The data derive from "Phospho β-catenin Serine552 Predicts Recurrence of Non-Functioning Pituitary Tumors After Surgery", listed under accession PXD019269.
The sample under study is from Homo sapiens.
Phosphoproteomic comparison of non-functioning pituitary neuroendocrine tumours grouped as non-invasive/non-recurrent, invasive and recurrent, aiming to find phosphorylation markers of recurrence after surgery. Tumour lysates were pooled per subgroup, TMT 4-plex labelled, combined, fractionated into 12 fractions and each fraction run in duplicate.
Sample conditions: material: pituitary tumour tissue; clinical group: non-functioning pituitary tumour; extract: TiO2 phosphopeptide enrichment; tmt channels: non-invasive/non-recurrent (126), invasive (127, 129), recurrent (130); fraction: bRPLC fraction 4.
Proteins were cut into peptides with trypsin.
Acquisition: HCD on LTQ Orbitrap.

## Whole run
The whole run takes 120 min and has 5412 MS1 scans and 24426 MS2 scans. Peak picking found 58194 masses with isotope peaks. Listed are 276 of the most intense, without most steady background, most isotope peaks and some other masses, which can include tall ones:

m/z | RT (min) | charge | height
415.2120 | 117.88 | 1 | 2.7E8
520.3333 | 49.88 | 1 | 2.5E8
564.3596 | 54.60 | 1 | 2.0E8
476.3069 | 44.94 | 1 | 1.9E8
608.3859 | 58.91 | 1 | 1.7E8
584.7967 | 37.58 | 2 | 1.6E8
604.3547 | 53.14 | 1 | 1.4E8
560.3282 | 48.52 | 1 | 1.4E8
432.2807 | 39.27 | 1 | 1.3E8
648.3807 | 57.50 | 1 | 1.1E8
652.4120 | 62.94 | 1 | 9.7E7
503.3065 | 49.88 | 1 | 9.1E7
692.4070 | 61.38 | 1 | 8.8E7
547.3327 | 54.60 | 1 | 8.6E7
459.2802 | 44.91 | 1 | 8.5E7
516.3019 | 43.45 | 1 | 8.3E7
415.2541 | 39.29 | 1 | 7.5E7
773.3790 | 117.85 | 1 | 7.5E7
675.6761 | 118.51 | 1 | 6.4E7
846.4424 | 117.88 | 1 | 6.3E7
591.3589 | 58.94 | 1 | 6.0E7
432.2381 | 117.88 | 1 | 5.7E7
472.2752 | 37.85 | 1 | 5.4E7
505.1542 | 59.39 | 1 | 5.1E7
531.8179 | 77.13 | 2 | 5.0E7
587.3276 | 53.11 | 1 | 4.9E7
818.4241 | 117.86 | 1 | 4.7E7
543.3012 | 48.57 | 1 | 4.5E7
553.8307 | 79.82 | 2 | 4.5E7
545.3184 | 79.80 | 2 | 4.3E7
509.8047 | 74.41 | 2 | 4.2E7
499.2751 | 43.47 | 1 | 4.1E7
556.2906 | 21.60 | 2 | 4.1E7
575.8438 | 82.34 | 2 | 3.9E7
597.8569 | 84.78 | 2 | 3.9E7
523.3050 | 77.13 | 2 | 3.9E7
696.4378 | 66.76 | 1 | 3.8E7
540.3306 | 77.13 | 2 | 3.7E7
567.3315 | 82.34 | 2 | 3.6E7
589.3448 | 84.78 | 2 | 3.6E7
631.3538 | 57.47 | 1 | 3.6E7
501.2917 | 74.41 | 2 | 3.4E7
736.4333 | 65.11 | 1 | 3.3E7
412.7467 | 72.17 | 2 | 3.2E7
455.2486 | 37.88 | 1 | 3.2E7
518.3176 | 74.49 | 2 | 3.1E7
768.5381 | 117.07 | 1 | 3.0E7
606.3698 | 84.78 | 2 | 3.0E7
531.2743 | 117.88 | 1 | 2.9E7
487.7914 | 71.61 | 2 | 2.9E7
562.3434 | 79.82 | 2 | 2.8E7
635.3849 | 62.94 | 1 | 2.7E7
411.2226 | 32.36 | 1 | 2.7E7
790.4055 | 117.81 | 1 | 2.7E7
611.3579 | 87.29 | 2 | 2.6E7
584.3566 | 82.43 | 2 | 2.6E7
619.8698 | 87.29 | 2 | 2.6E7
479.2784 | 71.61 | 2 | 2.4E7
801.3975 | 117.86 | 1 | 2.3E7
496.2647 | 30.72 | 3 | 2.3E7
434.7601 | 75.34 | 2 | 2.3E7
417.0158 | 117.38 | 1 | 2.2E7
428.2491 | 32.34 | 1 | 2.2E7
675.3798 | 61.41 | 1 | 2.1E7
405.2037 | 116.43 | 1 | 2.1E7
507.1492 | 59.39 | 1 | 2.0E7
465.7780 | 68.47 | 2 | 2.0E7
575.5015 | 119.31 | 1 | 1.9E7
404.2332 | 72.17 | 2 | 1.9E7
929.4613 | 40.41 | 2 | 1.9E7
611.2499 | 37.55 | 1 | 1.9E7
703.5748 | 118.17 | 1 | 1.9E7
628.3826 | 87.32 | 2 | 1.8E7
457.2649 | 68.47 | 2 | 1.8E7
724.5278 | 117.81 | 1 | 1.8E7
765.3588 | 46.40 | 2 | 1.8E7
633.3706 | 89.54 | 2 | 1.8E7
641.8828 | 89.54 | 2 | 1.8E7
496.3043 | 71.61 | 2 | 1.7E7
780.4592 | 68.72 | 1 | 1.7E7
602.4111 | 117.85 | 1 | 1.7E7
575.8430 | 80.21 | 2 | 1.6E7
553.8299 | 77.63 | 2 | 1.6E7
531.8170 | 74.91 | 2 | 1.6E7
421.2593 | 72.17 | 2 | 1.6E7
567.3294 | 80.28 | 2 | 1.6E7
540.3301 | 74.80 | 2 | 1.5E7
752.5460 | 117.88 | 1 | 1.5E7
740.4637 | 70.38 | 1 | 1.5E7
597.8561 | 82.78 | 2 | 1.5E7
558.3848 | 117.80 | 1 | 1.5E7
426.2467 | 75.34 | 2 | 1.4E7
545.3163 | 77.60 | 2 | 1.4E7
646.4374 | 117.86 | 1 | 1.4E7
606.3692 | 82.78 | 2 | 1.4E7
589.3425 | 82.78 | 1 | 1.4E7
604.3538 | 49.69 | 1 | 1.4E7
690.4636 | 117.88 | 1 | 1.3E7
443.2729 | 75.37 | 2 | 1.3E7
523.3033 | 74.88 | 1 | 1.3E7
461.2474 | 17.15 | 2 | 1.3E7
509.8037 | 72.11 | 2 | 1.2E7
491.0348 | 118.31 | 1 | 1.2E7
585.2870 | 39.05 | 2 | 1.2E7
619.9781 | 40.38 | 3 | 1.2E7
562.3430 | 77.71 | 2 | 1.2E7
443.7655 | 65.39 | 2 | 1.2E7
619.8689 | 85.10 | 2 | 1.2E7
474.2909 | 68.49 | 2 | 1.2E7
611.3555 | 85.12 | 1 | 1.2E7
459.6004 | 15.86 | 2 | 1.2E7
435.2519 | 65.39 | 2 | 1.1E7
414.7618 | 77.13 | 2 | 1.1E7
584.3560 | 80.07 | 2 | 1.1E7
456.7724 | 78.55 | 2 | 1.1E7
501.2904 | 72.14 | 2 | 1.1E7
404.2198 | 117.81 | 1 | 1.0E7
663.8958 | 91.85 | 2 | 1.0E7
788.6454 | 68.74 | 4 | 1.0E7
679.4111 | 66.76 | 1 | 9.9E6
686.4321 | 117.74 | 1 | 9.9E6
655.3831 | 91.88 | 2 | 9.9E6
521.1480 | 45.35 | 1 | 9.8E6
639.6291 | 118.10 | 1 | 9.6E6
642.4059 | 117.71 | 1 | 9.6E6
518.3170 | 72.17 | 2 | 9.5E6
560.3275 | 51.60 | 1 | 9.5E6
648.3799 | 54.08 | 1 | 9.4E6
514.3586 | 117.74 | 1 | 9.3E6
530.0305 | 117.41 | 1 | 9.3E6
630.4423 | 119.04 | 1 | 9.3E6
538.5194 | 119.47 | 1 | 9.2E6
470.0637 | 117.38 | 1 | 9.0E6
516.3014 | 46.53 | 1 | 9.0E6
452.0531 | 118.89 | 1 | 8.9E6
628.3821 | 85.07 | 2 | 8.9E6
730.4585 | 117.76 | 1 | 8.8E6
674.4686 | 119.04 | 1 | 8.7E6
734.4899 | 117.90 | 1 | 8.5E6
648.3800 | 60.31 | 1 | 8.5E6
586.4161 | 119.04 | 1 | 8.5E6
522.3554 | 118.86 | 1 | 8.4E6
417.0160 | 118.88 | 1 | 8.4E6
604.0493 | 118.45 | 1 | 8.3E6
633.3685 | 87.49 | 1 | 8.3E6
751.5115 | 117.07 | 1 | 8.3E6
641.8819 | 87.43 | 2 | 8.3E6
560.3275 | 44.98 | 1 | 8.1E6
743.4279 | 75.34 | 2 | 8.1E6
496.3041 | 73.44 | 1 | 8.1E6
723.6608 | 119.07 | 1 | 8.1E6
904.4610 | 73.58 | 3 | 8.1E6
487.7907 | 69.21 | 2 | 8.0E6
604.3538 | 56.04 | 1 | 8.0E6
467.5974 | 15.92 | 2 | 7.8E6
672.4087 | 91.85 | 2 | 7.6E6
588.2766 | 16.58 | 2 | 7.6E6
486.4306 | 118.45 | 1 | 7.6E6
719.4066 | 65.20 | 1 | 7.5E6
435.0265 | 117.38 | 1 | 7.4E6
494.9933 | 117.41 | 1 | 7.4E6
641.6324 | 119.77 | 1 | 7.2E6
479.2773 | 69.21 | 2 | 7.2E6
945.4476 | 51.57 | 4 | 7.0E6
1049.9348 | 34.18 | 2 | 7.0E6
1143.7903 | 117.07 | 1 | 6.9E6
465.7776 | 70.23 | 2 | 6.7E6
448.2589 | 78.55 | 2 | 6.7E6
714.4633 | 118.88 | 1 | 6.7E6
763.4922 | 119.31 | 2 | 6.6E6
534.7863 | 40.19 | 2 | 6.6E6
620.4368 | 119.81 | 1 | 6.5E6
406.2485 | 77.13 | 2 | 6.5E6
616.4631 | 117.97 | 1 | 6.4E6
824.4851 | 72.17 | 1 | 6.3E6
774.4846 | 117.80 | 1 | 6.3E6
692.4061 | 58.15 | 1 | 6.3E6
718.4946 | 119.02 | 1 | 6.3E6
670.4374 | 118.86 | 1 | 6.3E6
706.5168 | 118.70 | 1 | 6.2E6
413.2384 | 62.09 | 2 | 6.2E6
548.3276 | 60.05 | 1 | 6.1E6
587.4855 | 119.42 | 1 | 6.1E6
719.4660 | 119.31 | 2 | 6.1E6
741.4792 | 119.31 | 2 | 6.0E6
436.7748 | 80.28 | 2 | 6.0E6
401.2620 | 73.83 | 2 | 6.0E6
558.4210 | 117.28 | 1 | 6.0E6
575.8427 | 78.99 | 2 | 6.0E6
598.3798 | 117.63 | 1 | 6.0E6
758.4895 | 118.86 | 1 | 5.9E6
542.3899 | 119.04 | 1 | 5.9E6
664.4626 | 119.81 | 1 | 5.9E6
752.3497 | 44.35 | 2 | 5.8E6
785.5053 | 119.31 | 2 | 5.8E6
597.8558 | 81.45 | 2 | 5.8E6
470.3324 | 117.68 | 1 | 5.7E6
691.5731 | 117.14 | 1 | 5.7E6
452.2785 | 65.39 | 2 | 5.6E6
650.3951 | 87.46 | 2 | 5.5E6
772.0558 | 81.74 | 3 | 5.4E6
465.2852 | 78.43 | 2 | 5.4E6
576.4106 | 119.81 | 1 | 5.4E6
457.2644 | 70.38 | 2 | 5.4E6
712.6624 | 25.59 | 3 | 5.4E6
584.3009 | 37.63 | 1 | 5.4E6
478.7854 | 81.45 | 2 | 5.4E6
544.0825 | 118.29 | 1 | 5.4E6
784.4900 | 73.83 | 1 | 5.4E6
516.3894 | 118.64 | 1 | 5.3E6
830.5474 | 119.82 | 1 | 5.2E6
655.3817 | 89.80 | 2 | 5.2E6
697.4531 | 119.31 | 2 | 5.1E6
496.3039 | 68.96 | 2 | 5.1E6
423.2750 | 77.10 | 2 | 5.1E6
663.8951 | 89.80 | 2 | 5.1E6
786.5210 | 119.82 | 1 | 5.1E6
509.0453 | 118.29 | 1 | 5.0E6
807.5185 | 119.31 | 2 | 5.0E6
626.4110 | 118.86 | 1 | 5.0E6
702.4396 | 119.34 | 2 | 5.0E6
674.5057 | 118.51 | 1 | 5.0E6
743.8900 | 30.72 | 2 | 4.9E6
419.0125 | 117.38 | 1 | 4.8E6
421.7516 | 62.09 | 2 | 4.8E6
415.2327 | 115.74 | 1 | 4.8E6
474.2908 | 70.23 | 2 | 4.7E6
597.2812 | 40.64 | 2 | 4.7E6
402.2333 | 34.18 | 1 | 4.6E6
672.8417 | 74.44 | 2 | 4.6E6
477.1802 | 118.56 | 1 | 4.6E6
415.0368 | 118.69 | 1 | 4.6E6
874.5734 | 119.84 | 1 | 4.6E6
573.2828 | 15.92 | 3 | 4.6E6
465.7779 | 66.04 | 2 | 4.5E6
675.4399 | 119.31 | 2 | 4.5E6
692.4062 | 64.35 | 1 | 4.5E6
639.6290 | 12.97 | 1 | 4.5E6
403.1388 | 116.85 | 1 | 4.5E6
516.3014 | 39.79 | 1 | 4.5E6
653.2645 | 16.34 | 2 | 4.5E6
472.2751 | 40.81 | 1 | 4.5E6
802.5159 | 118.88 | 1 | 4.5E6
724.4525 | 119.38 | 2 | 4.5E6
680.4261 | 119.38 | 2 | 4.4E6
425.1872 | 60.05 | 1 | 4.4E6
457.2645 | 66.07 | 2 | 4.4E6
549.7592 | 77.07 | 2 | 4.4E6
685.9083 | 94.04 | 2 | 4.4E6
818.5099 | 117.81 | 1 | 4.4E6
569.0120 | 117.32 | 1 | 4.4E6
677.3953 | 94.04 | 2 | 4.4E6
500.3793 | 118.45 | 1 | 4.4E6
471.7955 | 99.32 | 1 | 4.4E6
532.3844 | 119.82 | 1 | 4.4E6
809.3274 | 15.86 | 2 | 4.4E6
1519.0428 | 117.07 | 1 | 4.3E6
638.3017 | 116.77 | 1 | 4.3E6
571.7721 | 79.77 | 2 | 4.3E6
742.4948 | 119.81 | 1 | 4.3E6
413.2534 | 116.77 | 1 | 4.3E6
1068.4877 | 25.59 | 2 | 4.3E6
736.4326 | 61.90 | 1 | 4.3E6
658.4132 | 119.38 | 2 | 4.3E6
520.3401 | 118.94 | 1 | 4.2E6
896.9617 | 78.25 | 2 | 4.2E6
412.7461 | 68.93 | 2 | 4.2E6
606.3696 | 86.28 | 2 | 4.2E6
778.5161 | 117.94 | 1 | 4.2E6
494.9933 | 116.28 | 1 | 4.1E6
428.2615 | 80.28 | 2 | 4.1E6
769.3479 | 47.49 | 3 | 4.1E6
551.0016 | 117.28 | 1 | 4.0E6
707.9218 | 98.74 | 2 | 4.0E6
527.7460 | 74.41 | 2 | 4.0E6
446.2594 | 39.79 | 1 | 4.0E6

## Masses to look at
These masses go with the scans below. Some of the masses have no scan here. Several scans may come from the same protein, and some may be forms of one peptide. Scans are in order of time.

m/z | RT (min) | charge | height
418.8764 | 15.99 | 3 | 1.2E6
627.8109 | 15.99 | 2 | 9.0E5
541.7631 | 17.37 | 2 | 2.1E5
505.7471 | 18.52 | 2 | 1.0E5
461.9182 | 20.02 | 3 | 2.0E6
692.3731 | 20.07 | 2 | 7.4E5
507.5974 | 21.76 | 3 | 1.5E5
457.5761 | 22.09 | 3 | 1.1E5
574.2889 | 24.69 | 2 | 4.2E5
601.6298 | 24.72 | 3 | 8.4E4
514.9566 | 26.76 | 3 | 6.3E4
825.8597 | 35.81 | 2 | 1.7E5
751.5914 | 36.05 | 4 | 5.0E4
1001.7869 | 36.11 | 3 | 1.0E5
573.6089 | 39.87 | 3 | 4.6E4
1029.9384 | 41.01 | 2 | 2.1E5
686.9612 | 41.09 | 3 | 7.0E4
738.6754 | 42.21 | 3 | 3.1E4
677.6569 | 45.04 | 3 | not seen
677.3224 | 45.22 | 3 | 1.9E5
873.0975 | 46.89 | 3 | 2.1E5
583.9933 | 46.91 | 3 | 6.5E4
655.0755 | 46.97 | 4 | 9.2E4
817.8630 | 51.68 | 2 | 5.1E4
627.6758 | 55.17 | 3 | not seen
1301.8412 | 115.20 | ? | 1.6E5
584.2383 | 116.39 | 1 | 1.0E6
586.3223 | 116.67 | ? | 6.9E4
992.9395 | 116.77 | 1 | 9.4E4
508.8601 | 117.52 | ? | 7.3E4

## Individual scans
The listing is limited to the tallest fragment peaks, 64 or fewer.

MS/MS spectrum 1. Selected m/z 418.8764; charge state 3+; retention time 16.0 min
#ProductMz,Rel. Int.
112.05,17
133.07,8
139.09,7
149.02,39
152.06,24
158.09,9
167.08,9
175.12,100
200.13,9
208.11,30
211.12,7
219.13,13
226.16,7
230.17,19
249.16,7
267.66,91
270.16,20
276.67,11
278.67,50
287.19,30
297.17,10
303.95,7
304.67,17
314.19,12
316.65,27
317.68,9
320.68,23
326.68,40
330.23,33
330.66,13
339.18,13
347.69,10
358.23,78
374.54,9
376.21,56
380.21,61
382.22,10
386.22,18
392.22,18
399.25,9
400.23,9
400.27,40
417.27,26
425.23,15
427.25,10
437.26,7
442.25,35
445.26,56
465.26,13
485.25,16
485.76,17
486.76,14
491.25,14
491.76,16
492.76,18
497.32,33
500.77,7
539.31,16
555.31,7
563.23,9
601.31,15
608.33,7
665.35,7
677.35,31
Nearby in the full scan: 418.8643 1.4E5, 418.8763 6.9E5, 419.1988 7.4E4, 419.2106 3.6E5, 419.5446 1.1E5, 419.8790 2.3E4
Proposed sequence: [TMT6plex]-GASSS[Phospho]PQRR - leaning; alternatively [TMT6plex]-GASS[Phospho]SPQRR - doubtful
Same sequence; the site is what is uncertain.
Fragment assignments under the best match:
ion	m/z
y1+	175.12
y4++	278.67
b1+	287.19
b2+	358.23
b3+	445.26
y1-NH3+	158.09
y2-NH3+	314.19
y3-NH3+	442.25
y4-NH3+	539.31
y4-NH3++	270.16
b3-H2O+	427.25
b5-H3PO4+	601.31
b8-H3PO4++	491.76
a2+	330.23
a3+	417.27
prec-H3PO4+++	386.22
int(PQR)	382.22
cleaved tag	230.17

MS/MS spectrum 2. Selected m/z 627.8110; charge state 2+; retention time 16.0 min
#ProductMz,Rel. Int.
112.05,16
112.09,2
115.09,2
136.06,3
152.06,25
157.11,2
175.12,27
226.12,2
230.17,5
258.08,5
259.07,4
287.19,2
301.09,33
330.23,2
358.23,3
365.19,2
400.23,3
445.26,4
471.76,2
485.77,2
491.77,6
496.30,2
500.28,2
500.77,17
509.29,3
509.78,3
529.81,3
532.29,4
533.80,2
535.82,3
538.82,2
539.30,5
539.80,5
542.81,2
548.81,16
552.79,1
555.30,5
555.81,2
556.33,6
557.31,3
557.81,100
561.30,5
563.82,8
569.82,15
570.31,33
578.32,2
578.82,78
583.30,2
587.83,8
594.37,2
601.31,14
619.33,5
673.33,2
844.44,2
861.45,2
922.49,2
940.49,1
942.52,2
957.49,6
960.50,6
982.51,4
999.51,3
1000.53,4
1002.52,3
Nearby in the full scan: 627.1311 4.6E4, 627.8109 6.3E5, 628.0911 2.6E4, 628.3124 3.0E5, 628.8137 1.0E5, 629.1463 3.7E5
Proposed sequence: [TMT6plex]-GASSS[Phospho]PQRR - confident
Fragment assignments:
ion	m/z
y1+	175.12
y4+	556.33
b1+	287.19
b2+	358.23
b3+	445.26
b4+	532.29
y1-H2O+	157.11
y4-NH3+	539.30
b5-H3PO4+	601.31
b8-H3PO4++	491.77
a2+	330.23
prec-H3PO4++	578.82
imm. R-NH3	112.09
cleaved tag	230.17

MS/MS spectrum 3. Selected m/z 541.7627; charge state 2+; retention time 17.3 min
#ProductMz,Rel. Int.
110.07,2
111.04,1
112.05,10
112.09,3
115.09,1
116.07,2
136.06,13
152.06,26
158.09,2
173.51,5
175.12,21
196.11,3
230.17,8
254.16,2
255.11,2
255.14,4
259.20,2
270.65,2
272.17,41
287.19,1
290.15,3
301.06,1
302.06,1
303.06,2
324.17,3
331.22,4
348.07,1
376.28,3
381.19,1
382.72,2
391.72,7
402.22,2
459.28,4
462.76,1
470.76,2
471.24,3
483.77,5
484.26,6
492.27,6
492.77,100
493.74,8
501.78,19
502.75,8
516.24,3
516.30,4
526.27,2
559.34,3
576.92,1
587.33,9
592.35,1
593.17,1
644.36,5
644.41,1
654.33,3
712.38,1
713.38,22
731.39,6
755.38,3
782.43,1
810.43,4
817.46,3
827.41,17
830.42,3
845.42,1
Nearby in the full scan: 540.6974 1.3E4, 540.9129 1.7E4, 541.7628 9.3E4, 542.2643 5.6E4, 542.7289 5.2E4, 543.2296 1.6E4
Proposed sequence: [TMT6plex]-TQGAGS[Phospho]PR - confident
Fragment assignments:
ion	m/z
y1+	175.12
y2+	272.17
b1+	331.22
b2+	459.28
b3+	516.30
b4+	587.33
b5+	644.36
y1-NH3+	158.09
y2-H2O+	254.16
y2-NH3+	255.14
y6-H3PO4+	526.27
y7-H3PO4+	654.33
b6-H3PO4+	713.38
b7-H3PO4+	810.43
a4+	559.34
prec-H3PO4++	492.77
imm. R-NH3	112.09
cleaved tag	230.17

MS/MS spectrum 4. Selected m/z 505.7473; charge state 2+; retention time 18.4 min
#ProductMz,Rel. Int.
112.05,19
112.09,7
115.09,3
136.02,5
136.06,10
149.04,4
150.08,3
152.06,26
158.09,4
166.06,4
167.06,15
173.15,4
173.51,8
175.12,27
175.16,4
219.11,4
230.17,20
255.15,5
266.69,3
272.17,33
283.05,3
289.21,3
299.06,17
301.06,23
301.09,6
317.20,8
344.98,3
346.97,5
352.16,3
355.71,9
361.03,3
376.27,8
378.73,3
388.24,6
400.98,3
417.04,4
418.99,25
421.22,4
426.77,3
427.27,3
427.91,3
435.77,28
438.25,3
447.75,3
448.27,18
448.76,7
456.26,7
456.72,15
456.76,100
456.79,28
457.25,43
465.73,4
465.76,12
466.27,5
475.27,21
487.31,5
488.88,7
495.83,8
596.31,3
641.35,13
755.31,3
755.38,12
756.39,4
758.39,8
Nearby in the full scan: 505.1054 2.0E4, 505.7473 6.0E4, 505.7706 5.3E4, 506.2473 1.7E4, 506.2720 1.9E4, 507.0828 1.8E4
Proposed sequence: [TMT6plex]-SAS[Phospho]PSPR - leaning; alternatively [TMT6plex]-SASPS[Phospho]PR - doubtful
Same sequence; the site is what is uncertain.
Fragment assignments under the best match:
ion	m/z
y1+	175.12
y2+	272.17
y4+	456.26
b1+	317.20
b2+	388.24
y1-NH3+	158.09
y2-NH3+	255.15
y4-H2O+	438.25
y6-H3PO4+	596.31
b5-H3PO4+	641.35
a1+	289.21
prec-H3PO4++	456.76
imm. R-NH3	112.09
cleaved tag	230.17
prec-H3PO4++ 13C	457.25

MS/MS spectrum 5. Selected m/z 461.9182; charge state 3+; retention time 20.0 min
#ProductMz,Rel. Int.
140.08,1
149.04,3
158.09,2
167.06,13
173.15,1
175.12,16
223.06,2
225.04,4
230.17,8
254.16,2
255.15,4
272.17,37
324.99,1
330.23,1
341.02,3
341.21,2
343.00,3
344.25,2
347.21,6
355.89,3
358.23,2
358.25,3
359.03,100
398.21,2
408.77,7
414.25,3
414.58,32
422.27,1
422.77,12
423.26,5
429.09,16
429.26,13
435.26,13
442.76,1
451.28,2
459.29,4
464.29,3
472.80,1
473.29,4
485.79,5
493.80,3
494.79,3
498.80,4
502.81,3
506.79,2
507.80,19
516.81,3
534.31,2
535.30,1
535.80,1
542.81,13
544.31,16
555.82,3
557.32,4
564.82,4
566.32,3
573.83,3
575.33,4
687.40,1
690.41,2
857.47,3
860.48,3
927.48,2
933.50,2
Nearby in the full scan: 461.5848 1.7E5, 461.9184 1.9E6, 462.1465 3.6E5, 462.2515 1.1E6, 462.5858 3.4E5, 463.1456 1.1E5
Proposed sequence: [TMT6plex]-QK[TMT6plex]ETS[Phospho]PR - fairly confident
Fragment assignments:
ion	m/z
y1+	175.12
y2+	272.17
b1+	358.23
b2++	358.25
b3++	422.77
b4++	473.29
y1-NH3+	158.09
y2-H2O+	254.16
y2-NH3+	255.15
b4-H2O++	464.29
b5-H3PO4++	507.80
a1+	330.23
prec-H3PO4+++	429.26
cleaved tag	230.17

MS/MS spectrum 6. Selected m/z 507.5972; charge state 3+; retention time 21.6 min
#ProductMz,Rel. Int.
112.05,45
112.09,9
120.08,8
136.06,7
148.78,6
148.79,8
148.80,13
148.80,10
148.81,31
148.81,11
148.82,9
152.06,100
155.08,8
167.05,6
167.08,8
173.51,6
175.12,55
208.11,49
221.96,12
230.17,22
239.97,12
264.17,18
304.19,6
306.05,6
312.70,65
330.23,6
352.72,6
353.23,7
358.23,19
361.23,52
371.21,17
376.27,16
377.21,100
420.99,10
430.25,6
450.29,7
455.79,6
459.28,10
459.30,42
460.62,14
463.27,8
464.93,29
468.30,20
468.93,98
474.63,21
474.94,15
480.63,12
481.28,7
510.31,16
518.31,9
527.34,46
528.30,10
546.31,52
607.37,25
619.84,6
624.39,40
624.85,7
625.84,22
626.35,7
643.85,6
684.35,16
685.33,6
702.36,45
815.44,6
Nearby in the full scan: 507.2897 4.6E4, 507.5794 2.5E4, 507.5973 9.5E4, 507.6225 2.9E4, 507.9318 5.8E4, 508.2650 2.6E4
Proposed sequence: [TMT6plex]-QTSSS[Phospho]PPPVRR - fairly confident; alternatively [TMT6plex]-QTSS[Phospho]SPPPVRR - doubtful
Same sequence; the site is what is uncertain.
Fragment assignments under the best match:
ion	m/z
y1+	175.12
y4+	527.34
y4++	264.17
y5+	624.39
y5++	312.70
y6++	361.23
b1+	358.23
b2+	459.28
b3+	546.31
y4-NH3+	510.31
y5-NH3+	607.37
y5-NH3++	304.19
y6-NH3++	352.72
b3-H2O+	528.30
b5-H3PO4+	702.36
b10-H3PO4++	624.85
a1+	330.23
a3+	518.31
prec-H3PO4+++	474.94
int(PVR)	353.23
int(PPVR)	450.29
imm. R-NH3	112.09
cleaved tag	230.17

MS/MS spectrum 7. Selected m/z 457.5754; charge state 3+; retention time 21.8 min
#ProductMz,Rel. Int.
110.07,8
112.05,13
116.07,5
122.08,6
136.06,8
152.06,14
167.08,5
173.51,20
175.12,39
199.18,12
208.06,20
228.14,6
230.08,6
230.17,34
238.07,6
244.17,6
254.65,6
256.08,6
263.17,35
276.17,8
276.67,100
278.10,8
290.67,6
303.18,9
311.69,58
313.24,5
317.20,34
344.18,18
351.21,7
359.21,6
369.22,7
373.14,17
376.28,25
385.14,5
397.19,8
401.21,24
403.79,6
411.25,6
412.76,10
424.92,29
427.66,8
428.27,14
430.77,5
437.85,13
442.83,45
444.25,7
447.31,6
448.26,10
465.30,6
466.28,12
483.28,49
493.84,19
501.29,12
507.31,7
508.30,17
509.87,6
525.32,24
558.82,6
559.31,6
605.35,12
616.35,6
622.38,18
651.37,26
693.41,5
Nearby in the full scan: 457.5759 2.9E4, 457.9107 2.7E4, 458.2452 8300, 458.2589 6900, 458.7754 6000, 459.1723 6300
Proposed sequence: [TMT6plex]-SPS[Phospho]PAPPPRR - fairly confident; alternatively [TMT6plex]-S[Phospho]PSPAPPPRR - doubtful
Same sequence; the site is what is uncertain.
Fragment assignments under the best match:
ion	m/z
y1+	175.12
y3+	428.27
y4+	525.32
y4++	263.17
y5+	622.38
y5++	311.69
y6+	693.41
b1+	317.20
y3-NH3+	411.25
y4-H2O+	507.31
y4-NH3+	508.30
y4-NH3++	254.65
y5-NH3+	605.35
y5-NH3++	303.18
b3-H3PO4+	483.28
b5-H3PO4+	651.37
prec-H3PO4+++	424.92
int(PPR)	351.21
int(PPPR)	448.26
int(PAPPPR)	616.35
cleaved tag	230.17

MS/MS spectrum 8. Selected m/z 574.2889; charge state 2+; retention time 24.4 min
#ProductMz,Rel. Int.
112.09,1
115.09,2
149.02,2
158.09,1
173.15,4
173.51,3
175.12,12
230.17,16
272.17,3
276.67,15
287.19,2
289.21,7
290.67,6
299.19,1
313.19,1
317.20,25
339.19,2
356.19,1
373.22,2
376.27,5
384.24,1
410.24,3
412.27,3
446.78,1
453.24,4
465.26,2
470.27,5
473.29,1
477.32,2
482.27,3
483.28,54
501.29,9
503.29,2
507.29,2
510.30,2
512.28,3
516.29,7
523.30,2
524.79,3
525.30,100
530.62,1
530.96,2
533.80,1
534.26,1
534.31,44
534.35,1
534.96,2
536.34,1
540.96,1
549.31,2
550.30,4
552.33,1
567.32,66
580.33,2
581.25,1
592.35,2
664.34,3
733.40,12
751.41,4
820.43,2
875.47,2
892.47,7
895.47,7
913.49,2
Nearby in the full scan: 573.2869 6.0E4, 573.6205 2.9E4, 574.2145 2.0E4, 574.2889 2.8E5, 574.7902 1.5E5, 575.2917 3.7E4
Proposed sequence: [TMT6plex]-SPS[Phospho]PPPTR - fairly confident
Fragment assignments:
ion	m/z
y1+	175.12
y3+	373.22
y4+	470.27
y5+	567.32
b1+	317.20
b3+	581.25
y1-NH3+	158.09
y3-NH3+	356.19
y4-NH3+	453.24
y5-H2O+	549.31
y5-NH3+	550.30
y7-H3PO4+	733.40
b3-H3PO4+	483.28
b4-H3PO4+	580.33
b7-H3PO4+	875.47
a1+	289.21
prec-H3PO4++	525.30
imm. R-NH3	112.09
cleaved tag	230.17

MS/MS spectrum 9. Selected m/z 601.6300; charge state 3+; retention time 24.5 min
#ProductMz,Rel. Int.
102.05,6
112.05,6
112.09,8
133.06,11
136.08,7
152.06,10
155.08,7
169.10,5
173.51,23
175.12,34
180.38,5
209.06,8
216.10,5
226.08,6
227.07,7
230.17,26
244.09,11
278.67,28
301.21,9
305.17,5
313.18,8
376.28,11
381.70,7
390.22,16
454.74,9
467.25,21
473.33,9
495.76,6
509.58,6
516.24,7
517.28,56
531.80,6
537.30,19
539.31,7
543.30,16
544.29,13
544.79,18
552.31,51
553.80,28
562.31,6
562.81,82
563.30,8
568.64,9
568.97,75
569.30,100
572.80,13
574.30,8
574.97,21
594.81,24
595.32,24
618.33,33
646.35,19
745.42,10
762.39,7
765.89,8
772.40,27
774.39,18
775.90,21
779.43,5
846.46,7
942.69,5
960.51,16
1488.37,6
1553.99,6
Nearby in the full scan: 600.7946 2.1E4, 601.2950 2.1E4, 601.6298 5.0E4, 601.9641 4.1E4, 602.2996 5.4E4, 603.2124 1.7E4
Proposed sequence: [TMT6plex]-ATDTPGPGPGS[Phospho]PQRR - confident
Fragment assignments:
ion	m/z
y1+	175.12
y4++	278.67
y9++	516.24
b1+	301.21
b3+	517.28
b4+	618.33
b6+	772.40
y4-NH3+	539.31
y5-H3PO4++	313.18
y7-H3PO4+	779.43
y7-H3PO4++	390.22
y9-H3PO4++	467.25
y10-H3PO4++	495.76
y11-H3PO4++	544.29
y12-H3PO4++	594.81
b14-H3PO4++	765.89
prec-H3PO4+++	568.97
imm. R-NH3	112.09
cleaved tag	230.17
y11-H3PO4++ 13C	544.79
prec-H3PO4+++ 13C	569.30
y12-H3PO4++ 13C	595.32

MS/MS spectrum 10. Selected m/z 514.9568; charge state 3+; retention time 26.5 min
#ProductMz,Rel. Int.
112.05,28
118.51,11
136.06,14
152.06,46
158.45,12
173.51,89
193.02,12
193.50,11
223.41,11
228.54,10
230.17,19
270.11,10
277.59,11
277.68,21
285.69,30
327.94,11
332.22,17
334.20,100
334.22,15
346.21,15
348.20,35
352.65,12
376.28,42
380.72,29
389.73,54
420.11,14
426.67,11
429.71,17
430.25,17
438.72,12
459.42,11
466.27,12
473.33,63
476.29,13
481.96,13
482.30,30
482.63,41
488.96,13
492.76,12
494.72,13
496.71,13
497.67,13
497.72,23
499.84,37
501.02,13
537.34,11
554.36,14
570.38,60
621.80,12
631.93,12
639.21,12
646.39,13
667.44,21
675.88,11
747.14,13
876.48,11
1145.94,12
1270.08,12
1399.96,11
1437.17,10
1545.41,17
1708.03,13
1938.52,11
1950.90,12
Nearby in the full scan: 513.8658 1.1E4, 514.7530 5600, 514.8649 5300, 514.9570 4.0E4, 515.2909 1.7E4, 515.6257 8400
Proposed sequence: [TMT6plex]-RVS[Phospho]HSPPPK[TMT6plex] - confident
Fragment assignments:
ion	m/z
y1+	376.28
y2+	473.33
y3+	570.38
y3++	285.69
y4+	667.44
y4++	334.22
b5++	438.72
b3-H3PO4+	554.36
b3-H3PO4++	277.68
b4-H3PO4++	346.21
b5-H3PO4++	389.73
b5-H2O++	429.71
prec-H3PO4+++	482.30
cleaved tag	230.17
prec-H3PO4+++ 13C	482.63

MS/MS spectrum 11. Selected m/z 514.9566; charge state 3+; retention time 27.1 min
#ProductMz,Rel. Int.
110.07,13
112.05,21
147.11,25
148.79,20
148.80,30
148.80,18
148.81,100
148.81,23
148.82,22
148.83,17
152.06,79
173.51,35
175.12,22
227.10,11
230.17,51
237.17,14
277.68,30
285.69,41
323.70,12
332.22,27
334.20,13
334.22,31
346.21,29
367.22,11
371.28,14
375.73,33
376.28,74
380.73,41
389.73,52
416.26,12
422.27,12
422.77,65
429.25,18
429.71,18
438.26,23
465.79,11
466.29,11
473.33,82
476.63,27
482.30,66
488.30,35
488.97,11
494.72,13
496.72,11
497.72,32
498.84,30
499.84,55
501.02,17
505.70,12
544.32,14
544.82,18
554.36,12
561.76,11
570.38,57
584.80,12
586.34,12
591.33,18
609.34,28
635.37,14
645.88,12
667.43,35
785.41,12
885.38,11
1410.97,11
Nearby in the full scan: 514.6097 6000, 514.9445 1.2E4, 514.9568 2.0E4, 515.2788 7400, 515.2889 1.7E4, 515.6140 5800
The same precursor as scan 10. Shared peaks include scan 10's y1+, y2+, y3+, y3++, y4+ and y4++.
Proposed sequence: [TMT6plex]-RVS[Phospho]HSPPPK[TMT6plex] - confident
Fragment assignments:
ion	m/z
y1+	376.28
y2+	473.33
y2++	237.17
y3+	570.38
y3++	285.69
y4+	667.43
y4++	334.22
b3-H3PO4+	554.36
b3-H3PO4++	277.68
b4-H3PO4++	346.21
b5-H3PO4++	389.73
b5-H2O++	429.71
b6-H3PO4++	438.26
prec-H3PO4+++	482.30
imm. H	110.07
cleaved tag	230.17

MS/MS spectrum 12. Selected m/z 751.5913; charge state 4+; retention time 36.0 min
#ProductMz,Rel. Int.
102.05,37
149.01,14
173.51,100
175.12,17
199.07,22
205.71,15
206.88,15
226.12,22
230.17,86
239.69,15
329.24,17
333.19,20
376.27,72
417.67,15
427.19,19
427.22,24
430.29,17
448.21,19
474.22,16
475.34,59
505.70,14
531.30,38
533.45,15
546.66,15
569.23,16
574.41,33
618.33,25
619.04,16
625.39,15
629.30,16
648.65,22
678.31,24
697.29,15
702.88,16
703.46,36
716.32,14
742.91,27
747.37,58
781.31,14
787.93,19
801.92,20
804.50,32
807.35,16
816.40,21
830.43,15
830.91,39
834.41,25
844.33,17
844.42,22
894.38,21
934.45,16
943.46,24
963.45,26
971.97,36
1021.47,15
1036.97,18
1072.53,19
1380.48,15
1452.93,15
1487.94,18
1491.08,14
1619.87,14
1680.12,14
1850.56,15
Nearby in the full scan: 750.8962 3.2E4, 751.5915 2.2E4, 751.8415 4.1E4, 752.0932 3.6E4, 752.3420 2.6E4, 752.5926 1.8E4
Proposed sequence: [TMT6plex]-VSDSESEGPQK[TMT6plex]GPAS[Phospho]DSETEDASR - fairly confident; alternatively [TMT6plex]-VSDSESEGPQK[TMT6plex]GPASDS[Phospho]ETEDASR - doubtful
Same sequence; the site is what is uncertain.
Fragment assignments under the best match:
ion	m/z
y1+	175.12
y3+	333.19
y4+	448.21
y6+	678.31
y7+	807.35
y8+	894.38
b1+	329.24
b3+	531.30
b4+	618.33
b5+	747.37
b6+	834.41
b7+	963.45
b11++	801.92
b12++	830.43
y14-H3PO4++	830.91
y16-H3PO4++	943.46
y17-H3PO4++	971.97
b6-H2O+	816.40
int(GPA)	226.12
imm. E	102.05
cleaved tag	230.17

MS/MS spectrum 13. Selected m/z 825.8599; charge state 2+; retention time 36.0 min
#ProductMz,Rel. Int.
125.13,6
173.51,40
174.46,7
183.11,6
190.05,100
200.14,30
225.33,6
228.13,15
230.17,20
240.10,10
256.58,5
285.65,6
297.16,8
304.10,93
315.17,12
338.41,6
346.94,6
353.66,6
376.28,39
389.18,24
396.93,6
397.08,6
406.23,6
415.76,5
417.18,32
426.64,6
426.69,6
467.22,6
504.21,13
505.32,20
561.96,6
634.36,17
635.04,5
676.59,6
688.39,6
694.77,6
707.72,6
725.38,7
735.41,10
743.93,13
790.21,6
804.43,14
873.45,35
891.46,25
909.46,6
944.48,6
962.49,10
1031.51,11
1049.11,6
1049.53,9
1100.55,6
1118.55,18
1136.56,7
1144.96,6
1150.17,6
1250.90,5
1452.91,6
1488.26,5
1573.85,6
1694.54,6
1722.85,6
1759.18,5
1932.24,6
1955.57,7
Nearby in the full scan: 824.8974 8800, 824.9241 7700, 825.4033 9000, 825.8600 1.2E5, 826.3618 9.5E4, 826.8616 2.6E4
Proposed sequence: [Acetyl]-M[Oxidation]NLSSASS[Phospho]TEEK[TMT6plex] - leaning; alternatively [Acetyl]-M[Oxidation]NLSSAS[Phospho]STEEK[TMT6plex] - doubtful; alternatively [Acetyl]-M[Oxidation]NLSS[Phospho]ASSTEEK[TMT6plex] - doubtful
Same sequence; the site is what is uncertain.
Fragment assignments under the best match:
ion	m/z
y1+	376.28
y2+	505.32
y3+	634.36
y4+	735.41
b1+	190.05
b2+	304.10
b3+	417.18
b4+	504.21
y5-H3PO4+	804.43
y6-H3PO4+	891.46
y8-H3PO4+	1049.53
y9-H3PO4+	1136.56
b2-CH4SO+	240.10
a3+	389.18
int(NL-CO)	200.14
int(NL)	228.13
int(NLS-H2O)	297.16
int(NLS)	315.17
cleaved tag	230.17

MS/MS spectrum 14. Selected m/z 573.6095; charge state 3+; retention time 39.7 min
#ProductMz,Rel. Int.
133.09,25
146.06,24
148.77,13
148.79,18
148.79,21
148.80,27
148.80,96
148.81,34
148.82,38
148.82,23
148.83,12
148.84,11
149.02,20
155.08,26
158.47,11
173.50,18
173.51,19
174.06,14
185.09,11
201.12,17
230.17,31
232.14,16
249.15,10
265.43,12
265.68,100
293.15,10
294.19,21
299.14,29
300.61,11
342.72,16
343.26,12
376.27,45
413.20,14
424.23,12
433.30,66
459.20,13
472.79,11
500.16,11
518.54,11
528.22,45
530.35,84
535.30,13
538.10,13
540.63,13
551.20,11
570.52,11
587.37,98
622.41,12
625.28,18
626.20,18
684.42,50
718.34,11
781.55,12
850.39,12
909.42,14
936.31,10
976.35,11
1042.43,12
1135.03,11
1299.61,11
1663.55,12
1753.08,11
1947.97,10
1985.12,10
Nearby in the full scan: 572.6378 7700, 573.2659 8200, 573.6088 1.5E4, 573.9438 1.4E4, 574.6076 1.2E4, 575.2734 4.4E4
Proposed sequence: [Acetyl]-MERS[Phospho]PPQSPGPGK[TMT6plex] - confident
Fragment assignments:
ion	m/z
y1+	376.27
y2+	433.30
y3+	530.35
y3++	265.68
y4+	587.37
y4++	294.19
y5+	684.42
y5++	342.72
b1+	174.06
b3+	459.20
b4+	626.20
b4-H3PO4+	528.22
b5-H3PO4+	625.28
b7-H3PO4+	850.39
a1+	146.06
int(PG)	155.08
int(SP)	185.09
cleaved tag	230.17

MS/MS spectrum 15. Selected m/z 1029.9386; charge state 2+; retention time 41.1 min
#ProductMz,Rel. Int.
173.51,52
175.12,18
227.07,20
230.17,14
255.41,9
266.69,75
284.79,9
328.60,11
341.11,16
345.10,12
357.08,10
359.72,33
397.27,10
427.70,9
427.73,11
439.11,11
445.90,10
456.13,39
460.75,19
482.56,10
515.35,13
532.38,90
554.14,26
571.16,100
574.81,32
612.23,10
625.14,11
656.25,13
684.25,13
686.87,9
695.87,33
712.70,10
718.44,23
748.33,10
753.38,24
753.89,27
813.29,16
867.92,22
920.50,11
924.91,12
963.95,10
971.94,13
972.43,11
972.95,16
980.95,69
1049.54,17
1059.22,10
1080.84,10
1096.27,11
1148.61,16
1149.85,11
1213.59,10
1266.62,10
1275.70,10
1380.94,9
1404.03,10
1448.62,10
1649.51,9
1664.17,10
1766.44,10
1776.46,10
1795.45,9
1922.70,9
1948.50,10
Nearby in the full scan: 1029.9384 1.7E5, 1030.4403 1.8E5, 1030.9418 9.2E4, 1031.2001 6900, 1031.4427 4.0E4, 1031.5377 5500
Proposed sequence: [Acetyl]-S[Phospho]DNDDIEVESDADK[TMT6plex]R - confident
Fragment assignments:
ion	m/z
y1+	175.12
y2+	532.38
y4+	718.44
y6+	920.50
y7+	1049.54
y8+	1148.61
y8++	574.81
y10++	695.87
y11++	753.38
y13++	867.92
y2-NH3+	515.35
y10-H2O++	686.87
b2-H3PO4+	227.07
b3-H3PO4+	341.11
b4-H3PO4+	456.13
b5-H3PO4+	571.16
b6-H3PO4+	684.25
b7-H3PO4+	813.29
prec-H3PO4++	980.95
int(DND)	345.10
cleaved tag	230.17
y11++ 13C	753.89

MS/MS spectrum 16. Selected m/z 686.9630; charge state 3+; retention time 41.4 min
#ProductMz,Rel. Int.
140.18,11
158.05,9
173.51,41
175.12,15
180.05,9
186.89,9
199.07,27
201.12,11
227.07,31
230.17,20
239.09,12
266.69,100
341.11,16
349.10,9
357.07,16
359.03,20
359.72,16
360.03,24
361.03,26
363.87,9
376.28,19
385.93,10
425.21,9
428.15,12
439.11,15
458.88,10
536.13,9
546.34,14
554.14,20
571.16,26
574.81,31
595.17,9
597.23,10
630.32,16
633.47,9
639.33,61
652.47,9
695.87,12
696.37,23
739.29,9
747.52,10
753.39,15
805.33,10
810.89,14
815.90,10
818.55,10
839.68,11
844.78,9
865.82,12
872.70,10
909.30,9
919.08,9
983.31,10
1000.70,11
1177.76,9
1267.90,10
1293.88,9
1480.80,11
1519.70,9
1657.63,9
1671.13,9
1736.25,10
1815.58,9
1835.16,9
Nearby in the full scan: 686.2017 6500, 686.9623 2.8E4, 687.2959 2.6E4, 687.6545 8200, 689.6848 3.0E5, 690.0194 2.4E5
The same neutral mass as scan 15, in a different charge state and at about the same time. The peaks in common include that scan's y1+, y8++, y10++ and y11++.
Proposed sequence: [Acetyl]-S[Phospho]DNDDIEVESDADK[TMT6plex]R - confident
Fragment assignments:
ion	m/z
y1+	175.12
y2++	266.69
y4++	359.72
y8++	574.81
y9++	639.33
y10++	695.87
y11++	753.39
y12++	810.89
y9-H2O++	630.32
b2-H3PO4+	227.07
b3-H3PO4+	341.11
b5-H3PO4+	571.16
cleaved tag	230.17

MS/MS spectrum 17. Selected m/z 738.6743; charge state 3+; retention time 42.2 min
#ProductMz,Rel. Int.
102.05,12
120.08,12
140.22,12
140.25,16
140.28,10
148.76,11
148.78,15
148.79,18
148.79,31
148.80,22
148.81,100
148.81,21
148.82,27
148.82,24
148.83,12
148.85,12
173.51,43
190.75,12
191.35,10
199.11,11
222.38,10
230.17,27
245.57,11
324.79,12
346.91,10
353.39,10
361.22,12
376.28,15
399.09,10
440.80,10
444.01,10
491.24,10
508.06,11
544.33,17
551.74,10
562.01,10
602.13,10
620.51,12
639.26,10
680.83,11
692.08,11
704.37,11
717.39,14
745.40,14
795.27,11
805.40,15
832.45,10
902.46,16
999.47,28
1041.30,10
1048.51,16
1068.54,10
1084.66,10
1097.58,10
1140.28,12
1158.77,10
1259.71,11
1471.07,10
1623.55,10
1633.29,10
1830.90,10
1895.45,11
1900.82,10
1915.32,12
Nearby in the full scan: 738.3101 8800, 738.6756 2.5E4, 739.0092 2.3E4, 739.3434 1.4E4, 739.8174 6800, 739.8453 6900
Proposed sequence: [TMT6plex]-TVNSGGSSEPS[Phospho]PTEVDVSR - fairly confident
Fragment assignments:
ion	m/z
y3+	361.22
y6+	704.37
y7+	805.40
y8+	902.46
b3+	544.33
b6+	745.40
b7+	832.45
b9+	1048.51
y10-H3PO4+	1068.54
imm. E	102.05
cleaved tag	230.17

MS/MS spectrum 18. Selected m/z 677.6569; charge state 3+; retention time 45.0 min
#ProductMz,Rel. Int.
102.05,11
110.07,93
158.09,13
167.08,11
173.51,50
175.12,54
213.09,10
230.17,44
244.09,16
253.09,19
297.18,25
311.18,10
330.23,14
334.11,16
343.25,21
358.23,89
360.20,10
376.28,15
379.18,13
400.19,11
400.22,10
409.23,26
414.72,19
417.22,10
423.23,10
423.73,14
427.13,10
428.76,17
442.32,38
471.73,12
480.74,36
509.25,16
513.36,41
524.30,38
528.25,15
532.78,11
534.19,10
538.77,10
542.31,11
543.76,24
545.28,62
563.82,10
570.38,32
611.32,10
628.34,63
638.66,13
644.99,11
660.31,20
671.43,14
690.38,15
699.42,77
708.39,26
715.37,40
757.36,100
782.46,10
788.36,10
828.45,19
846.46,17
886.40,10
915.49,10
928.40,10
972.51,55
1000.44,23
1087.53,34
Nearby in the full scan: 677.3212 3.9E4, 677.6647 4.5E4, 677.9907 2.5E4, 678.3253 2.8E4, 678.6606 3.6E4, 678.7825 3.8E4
Proposed sequence: [TMT6plex]-QPS[Phospho]PSHDGSLSPLQDR picked at isotope +1 - leaning; alternatively [TMT6plex]-QPSPS[Phospho]HDGSLSPLQDR picked at isotope +1 - doubtful
Same sequence; the site is what is uncertain.
Fragment assignments under the best match:
ion	m/z
y1+	175.12
y5+	628.34
y6+	715.37
y7+	828.45
y7++	414.72
y8+	915.49
y9+	972.51
y10+	1087.53
y14++	788.36
b1+	358.23
b15++	928.40
y1-NH3+	158.09
y3-H2O+	400.19
y5-NH3+	611.32
b3-H3PO4+	524.30
b5-H3PO4+	708.39
b6-H3PO4++	423.23
b7-H3PO4++	480.74
b8-H3PO4++	509.25
a1+	330.23
int(QD)	244.09
int(HD)	253.09
imm. H	110.07
cleaved tag	230.17
b6-H3PO4++ 13C	423.73
Likely interfering peptide: [TMT6plex]-LVAGEM[Oxidation]GQNEPDQGGQR [z=3] - y3+ 360.20, y4+ 417.22, b2+ 442.32, b3+ 513.36, y5+ 545.28, b4+ 570.38, y6+ 660.31, b5+ 699.42, y7+ 757.36, b6+ 846.46, y8+ 886.40, y9+ 1000.44

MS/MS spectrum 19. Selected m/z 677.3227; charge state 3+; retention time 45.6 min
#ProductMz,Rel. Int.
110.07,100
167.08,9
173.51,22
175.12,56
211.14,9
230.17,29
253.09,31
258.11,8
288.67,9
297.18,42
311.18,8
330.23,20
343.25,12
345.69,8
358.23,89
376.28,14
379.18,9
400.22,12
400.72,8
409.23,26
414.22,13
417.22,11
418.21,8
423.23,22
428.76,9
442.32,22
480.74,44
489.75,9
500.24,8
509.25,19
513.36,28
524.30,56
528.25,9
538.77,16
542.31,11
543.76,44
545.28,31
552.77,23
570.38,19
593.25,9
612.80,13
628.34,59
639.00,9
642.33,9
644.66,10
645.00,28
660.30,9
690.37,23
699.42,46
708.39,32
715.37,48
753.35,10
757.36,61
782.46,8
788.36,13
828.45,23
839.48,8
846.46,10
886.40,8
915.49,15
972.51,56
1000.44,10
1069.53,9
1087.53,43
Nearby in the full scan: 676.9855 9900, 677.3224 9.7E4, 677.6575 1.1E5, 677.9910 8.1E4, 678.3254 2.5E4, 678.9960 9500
Proposed sequence: [TMT6plex]-QPS[Phospho]PSHDGSLSPLQDR - fairly confident; alternatively [TMT6plex]-QPSPS[Phospho]HDGSLSPLQDR - doubtful
Same sequence; the site is what is uncertain.
Fragment assignments under the best match:
ion	m/z
y1+	175.12
y3+	418.21
y5+	628.34
y6+	715.37
y7+	828.45
y8+	915.49
y9+	972.51
y10+	1087.53
y11++	612.80
b1+	358.23
y10-H2O+	1069.53
b3-H3PO4+	524.30
b5-H3PO4+	708.39
b6-H3PO4++	423.23
b7-H3PO4++	480.74
b8-H3PO4++	509.25
b9-H3PO4++	552.77
a1+	330.23
prec-H3PO4+++	644.66
int(PL)	211.14
int(HD)	253.09
imm. H	110.07
cleaved tag	230.17

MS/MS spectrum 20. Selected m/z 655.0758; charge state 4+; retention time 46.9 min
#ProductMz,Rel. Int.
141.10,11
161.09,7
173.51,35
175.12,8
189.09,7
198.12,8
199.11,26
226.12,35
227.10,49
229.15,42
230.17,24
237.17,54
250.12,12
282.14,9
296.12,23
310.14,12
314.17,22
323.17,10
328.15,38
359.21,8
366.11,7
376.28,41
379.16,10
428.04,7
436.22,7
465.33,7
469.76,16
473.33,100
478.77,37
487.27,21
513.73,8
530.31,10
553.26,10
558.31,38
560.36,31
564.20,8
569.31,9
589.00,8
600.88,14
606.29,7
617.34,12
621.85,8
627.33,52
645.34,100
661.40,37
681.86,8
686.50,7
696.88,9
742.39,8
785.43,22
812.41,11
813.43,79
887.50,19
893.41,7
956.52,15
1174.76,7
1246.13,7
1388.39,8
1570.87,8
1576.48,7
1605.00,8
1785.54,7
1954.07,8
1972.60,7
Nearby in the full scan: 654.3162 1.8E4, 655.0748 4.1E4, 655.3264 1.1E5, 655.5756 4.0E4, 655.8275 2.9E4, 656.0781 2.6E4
Proposed sequence: [TMT6plex]-EGAASPAPETPQPTS[Phospho]PETSPK[TMT6plex] - fairly confident; alternatively [TMT6plex]-EGAASPAPET[Phospho]PQPTSPETSPK[TMT6plex] - doubtful
Same sequence; the site is what is uncertain.
Fragment assignments under the best match:
ion	m/z
y1+	376.28
y2+	473.33
y2++	237.17
y3+	560.36
y4+	661.40
y6+	887.50
b1+	359.21
b3+	487.27
b4+	558.31
b5+	645.34
b6+	742.39
b7+	813.43
y7-H3PO4+	956.52
y7-H3PO4++	478.77
b5-H2O+	627.33
a4+	530.31
a5+	617.34
a7+	785.43
int(TS-CO)	161.09
int(TS)	189.09
int(PQ-CO)	198.12
int(TP)	199.11
int(PQ)	226.12
int(PE)	227.10
int(PET-H2O)	310.14
int(PQP)	323.17
int(PET)	328.15
int(PTS[Phospho])	366.11
int(PETPQ)	553.26
cleaved tag	230.17

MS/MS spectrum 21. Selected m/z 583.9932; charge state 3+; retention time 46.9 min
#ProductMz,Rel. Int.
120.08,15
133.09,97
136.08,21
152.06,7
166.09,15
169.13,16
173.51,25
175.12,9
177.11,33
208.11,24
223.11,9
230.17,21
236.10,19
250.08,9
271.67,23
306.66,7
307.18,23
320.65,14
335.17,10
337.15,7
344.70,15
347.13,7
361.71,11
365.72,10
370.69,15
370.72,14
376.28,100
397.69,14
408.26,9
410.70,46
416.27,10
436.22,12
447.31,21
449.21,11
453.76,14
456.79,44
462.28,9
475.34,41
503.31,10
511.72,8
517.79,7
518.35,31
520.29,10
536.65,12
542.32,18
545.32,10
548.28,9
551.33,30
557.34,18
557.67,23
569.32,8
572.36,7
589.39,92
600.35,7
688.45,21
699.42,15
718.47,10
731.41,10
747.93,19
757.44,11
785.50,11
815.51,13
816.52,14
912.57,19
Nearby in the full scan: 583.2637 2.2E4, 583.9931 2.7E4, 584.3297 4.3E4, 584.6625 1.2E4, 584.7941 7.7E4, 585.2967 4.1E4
Proposed sequence: [TMT6plex]-SRS[Phospho]PTPPSIAAK[TMT6plex] - leaning; alternatively [TMT6plex]-S[Phospho]RSPTPPSIAAK[TMT6plex] - doubtful
Same sequence; the site is what is uncertain.
Fragment assignments under the best match:
ion	m/z
y1+	376.28
y2+	447.31
y3+	518.35
y5+	718.47
y6+	815.51
y6++	408.26
y7+	912.57
y7++	456.79
b3++	320.65
b3-H3PO4+	542.32
b3-H3PO4++	271.67
b5-H3PO4++	370.72
b5-H2O++	410.70
prec-H3PO4+++	551.33
cleaved tag	230.17
y6+ 13C	816.52

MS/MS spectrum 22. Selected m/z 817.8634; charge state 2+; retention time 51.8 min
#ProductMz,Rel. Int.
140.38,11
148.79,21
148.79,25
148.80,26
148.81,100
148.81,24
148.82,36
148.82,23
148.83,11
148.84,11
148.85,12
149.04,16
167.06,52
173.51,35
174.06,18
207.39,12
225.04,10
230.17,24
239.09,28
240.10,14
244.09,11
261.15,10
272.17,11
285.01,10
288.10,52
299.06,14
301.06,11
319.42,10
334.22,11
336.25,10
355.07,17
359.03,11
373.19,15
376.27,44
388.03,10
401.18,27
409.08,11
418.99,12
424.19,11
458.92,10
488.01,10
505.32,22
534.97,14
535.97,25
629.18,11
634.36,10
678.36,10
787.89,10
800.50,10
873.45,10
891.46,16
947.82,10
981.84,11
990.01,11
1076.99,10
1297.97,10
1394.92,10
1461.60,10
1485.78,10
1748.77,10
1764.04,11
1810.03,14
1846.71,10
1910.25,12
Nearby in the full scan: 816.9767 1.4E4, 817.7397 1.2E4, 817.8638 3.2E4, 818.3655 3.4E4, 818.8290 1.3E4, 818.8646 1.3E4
Proposed sequence: [Acetyl]-MNLSSAS[Phospho]STEEK[TMT6plex] - tentative; alternatively [Acetyl]-MNLSSASS[Phospho]TEEK[TMT6plex] - doubtful; alternatively [Acetyl]-MNLSSASST[Phospho]EEK[TMT6plex] - doubtful
Same sequence; the site is what is uncertain.
Fragment assignments under the best match:
ion	m/z
y1+	376.27
y2+	505.32
y3+	634.36
b1+	174.06
b2+	288.10
b3+	401.18
y6-H3PO4+	891.46
a3+	373.19
cleaved tag	230.17

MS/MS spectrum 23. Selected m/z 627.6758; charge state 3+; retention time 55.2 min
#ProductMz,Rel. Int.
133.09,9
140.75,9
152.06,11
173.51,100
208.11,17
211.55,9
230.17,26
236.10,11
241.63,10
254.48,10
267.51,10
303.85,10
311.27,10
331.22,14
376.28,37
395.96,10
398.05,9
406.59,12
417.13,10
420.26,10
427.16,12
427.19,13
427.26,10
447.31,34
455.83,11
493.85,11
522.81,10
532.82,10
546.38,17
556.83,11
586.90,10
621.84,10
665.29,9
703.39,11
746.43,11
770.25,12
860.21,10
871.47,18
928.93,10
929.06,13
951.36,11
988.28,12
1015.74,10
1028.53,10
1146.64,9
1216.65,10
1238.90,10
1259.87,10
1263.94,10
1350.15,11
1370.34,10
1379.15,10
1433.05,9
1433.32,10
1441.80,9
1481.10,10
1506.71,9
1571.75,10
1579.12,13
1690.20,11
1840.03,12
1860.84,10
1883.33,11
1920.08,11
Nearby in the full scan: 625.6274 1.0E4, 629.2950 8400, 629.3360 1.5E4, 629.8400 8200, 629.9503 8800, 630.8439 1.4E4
Proposed sequence: [TMT6plex]-TPTSSPASS[Phospho]PLVAK[TMT6plex] - leaning; alternatively [TMT6plex]-TPTSSPAS[Phospho]SPLVAK[TMT6plex] - doubtful
Same sequence; the site is what is uncertain.
Fragment assignments under the best match:
ion	m/z
y1+	376.28
y2+	447.31
y3+	546.38
b1+	331.22
b5+	703.39
b7+	871.47
cleaved tag	230.17

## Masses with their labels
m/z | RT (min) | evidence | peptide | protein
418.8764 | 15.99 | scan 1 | [TMT6plex]-GASSS[Phospho]PQRR (site uncertain) | SRRM1
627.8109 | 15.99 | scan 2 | [TMT6plex]-GASSS[Phospho]PQRR | SRRM1
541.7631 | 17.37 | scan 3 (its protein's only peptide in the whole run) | [TMT6plex]-TQGAGS[Phospho]PR | DTNA (rests on one peptide)
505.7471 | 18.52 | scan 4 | [TMT6plex]-SAS[Phospho]PSPR (site uncertain) | SRRM1 (or a close relative)
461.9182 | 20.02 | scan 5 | [TMT6plex]-QK[TMT6plex]ETS[Phospho]PR | SRRM1
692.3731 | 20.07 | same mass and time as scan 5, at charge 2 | [TMT6plex]-QK[TMT6plex]ETS[Phospho]PR | SRRM1
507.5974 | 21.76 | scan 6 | [TMT6plex]-QTSSS[Phospho]PPPVRR (site uncertain) | SRRM1
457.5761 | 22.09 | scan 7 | [TMT6plex]-SPS[Phospho]PAPPPRR (site uncertain) | SRRM1
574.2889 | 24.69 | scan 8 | [TMT6plex]-SPS[Phospho]PPPTR | SRRM1
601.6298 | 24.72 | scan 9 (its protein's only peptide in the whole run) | [TMT6plex]-ATDTPGPGPGS[Phospho]PQRR | CACNA1H (rests on one peptide)
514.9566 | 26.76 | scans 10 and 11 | [TMT6plex]-RVS[Phospho]HSPPPK[TMT6plex] | SRRM1
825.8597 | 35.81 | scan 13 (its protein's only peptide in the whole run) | [Acetyl]-M[Oxidation]NLSSASS[Phospho]TEEK[TMT6plex] (site uncertain) | NPM2 (rests on one peptide)
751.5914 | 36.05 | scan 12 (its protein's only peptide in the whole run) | [TMT6plex]-VSDSESEGPQK[TMT6plex]GPAS[Phospho]DSETEDASR (site uncertain) | IWS1 (rests on one peptide)
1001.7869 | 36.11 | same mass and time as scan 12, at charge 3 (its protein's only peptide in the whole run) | [TMT6plex]-VSDSESEGPQK[TMT6plex]GPAS[Phospho]DSETEDASR (site uncertain) | IWS1 (rests on one peptide)
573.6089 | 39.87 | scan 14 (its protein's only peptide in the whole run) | [Acetyl]-MERS[Phospho]PPQSPGPGK[TMT6plex] | TXNRD3 (rests on one peptide)
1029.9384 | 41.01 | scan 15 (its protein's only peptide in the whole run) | [Acetyl]-S[Phospho]DNDDIEVESDADK[TMT6plex]R | MAX (rests on one peptide)
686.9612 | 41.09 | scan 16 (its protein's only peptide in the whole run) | [Acetyl]-S[Phospho]DNDDIEVESDADK[TMT6plex]R | MAX (rests on one peptide)
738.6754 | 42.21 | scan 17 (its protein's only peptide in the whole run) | [TMT6plex]-TVNSGGSSEPS[Phospho]PTEVDVSR | FBXO38 (rests on one peptide)
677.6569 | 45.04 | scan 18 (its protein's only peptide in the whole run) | [TMT6plex]-QPS[Phospho]PSHDGSLSPLQDR picked at isotope +1 (site uncertain) | PPP1R14A (rests on one peptide)
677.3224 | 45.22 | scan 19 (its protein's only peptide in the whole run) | [TMT6plex]-QPS[Phospho]PSHDGSLSPLQDR (site uncertain) | PPP1R14A (rests on one peptide)
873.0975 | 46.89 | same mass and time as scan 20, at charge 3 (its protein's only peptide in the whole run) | [TMT6plex]-EGAASPAPETPQPTS[Phospho]PETSPK[TMT6plex] (site uncertain) | CCDC9 (rests on one peptide)
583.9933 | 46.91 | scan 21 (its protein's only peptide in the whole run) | [TMT6plex]-SRS[Phospho]PTPPSIAAK[TMT6plex] (site uncertain) | TTN (rests on one peptide)
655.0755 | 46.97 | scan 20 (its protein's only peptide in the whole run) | [TMT6plex]-EGAASPAPETPQPTS[Phospho]PETSPK[TMT6plex] (site uncertain) | CCDC9 (rests on one peptide)
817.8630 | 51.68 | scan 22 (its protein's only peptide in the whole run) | [Acetyl]-MNLSSAS[Phospho]STEEK[TMT6plex] (site uncertain) | NPM2 (rests on one peptide)
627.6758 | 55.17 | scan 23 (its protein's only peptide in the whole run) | [TMT6plex]-TPTSSPASS[Phospho]PLVAK[TMT6plex] (site uncertain) | RRP1B (rests on one peptide)
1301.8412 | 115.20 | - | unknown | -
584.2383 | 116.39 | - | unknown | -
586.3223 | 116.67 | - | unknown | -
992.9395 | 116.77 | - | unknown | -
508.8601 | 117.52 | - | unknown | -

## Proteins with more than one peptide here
- Scans 1, 2, 4, 5, 6, 7, 8, 10 and 11: 7 peptides of Serine/arginine repetitive matrix protein 1 (SRRM1, Q8IYB3). These scans cover residues 528-534, 537-543, 549-556, 560-569, 634-642 and 692-711 of its 904 residues. 1 of the peptides could also come from a close relative.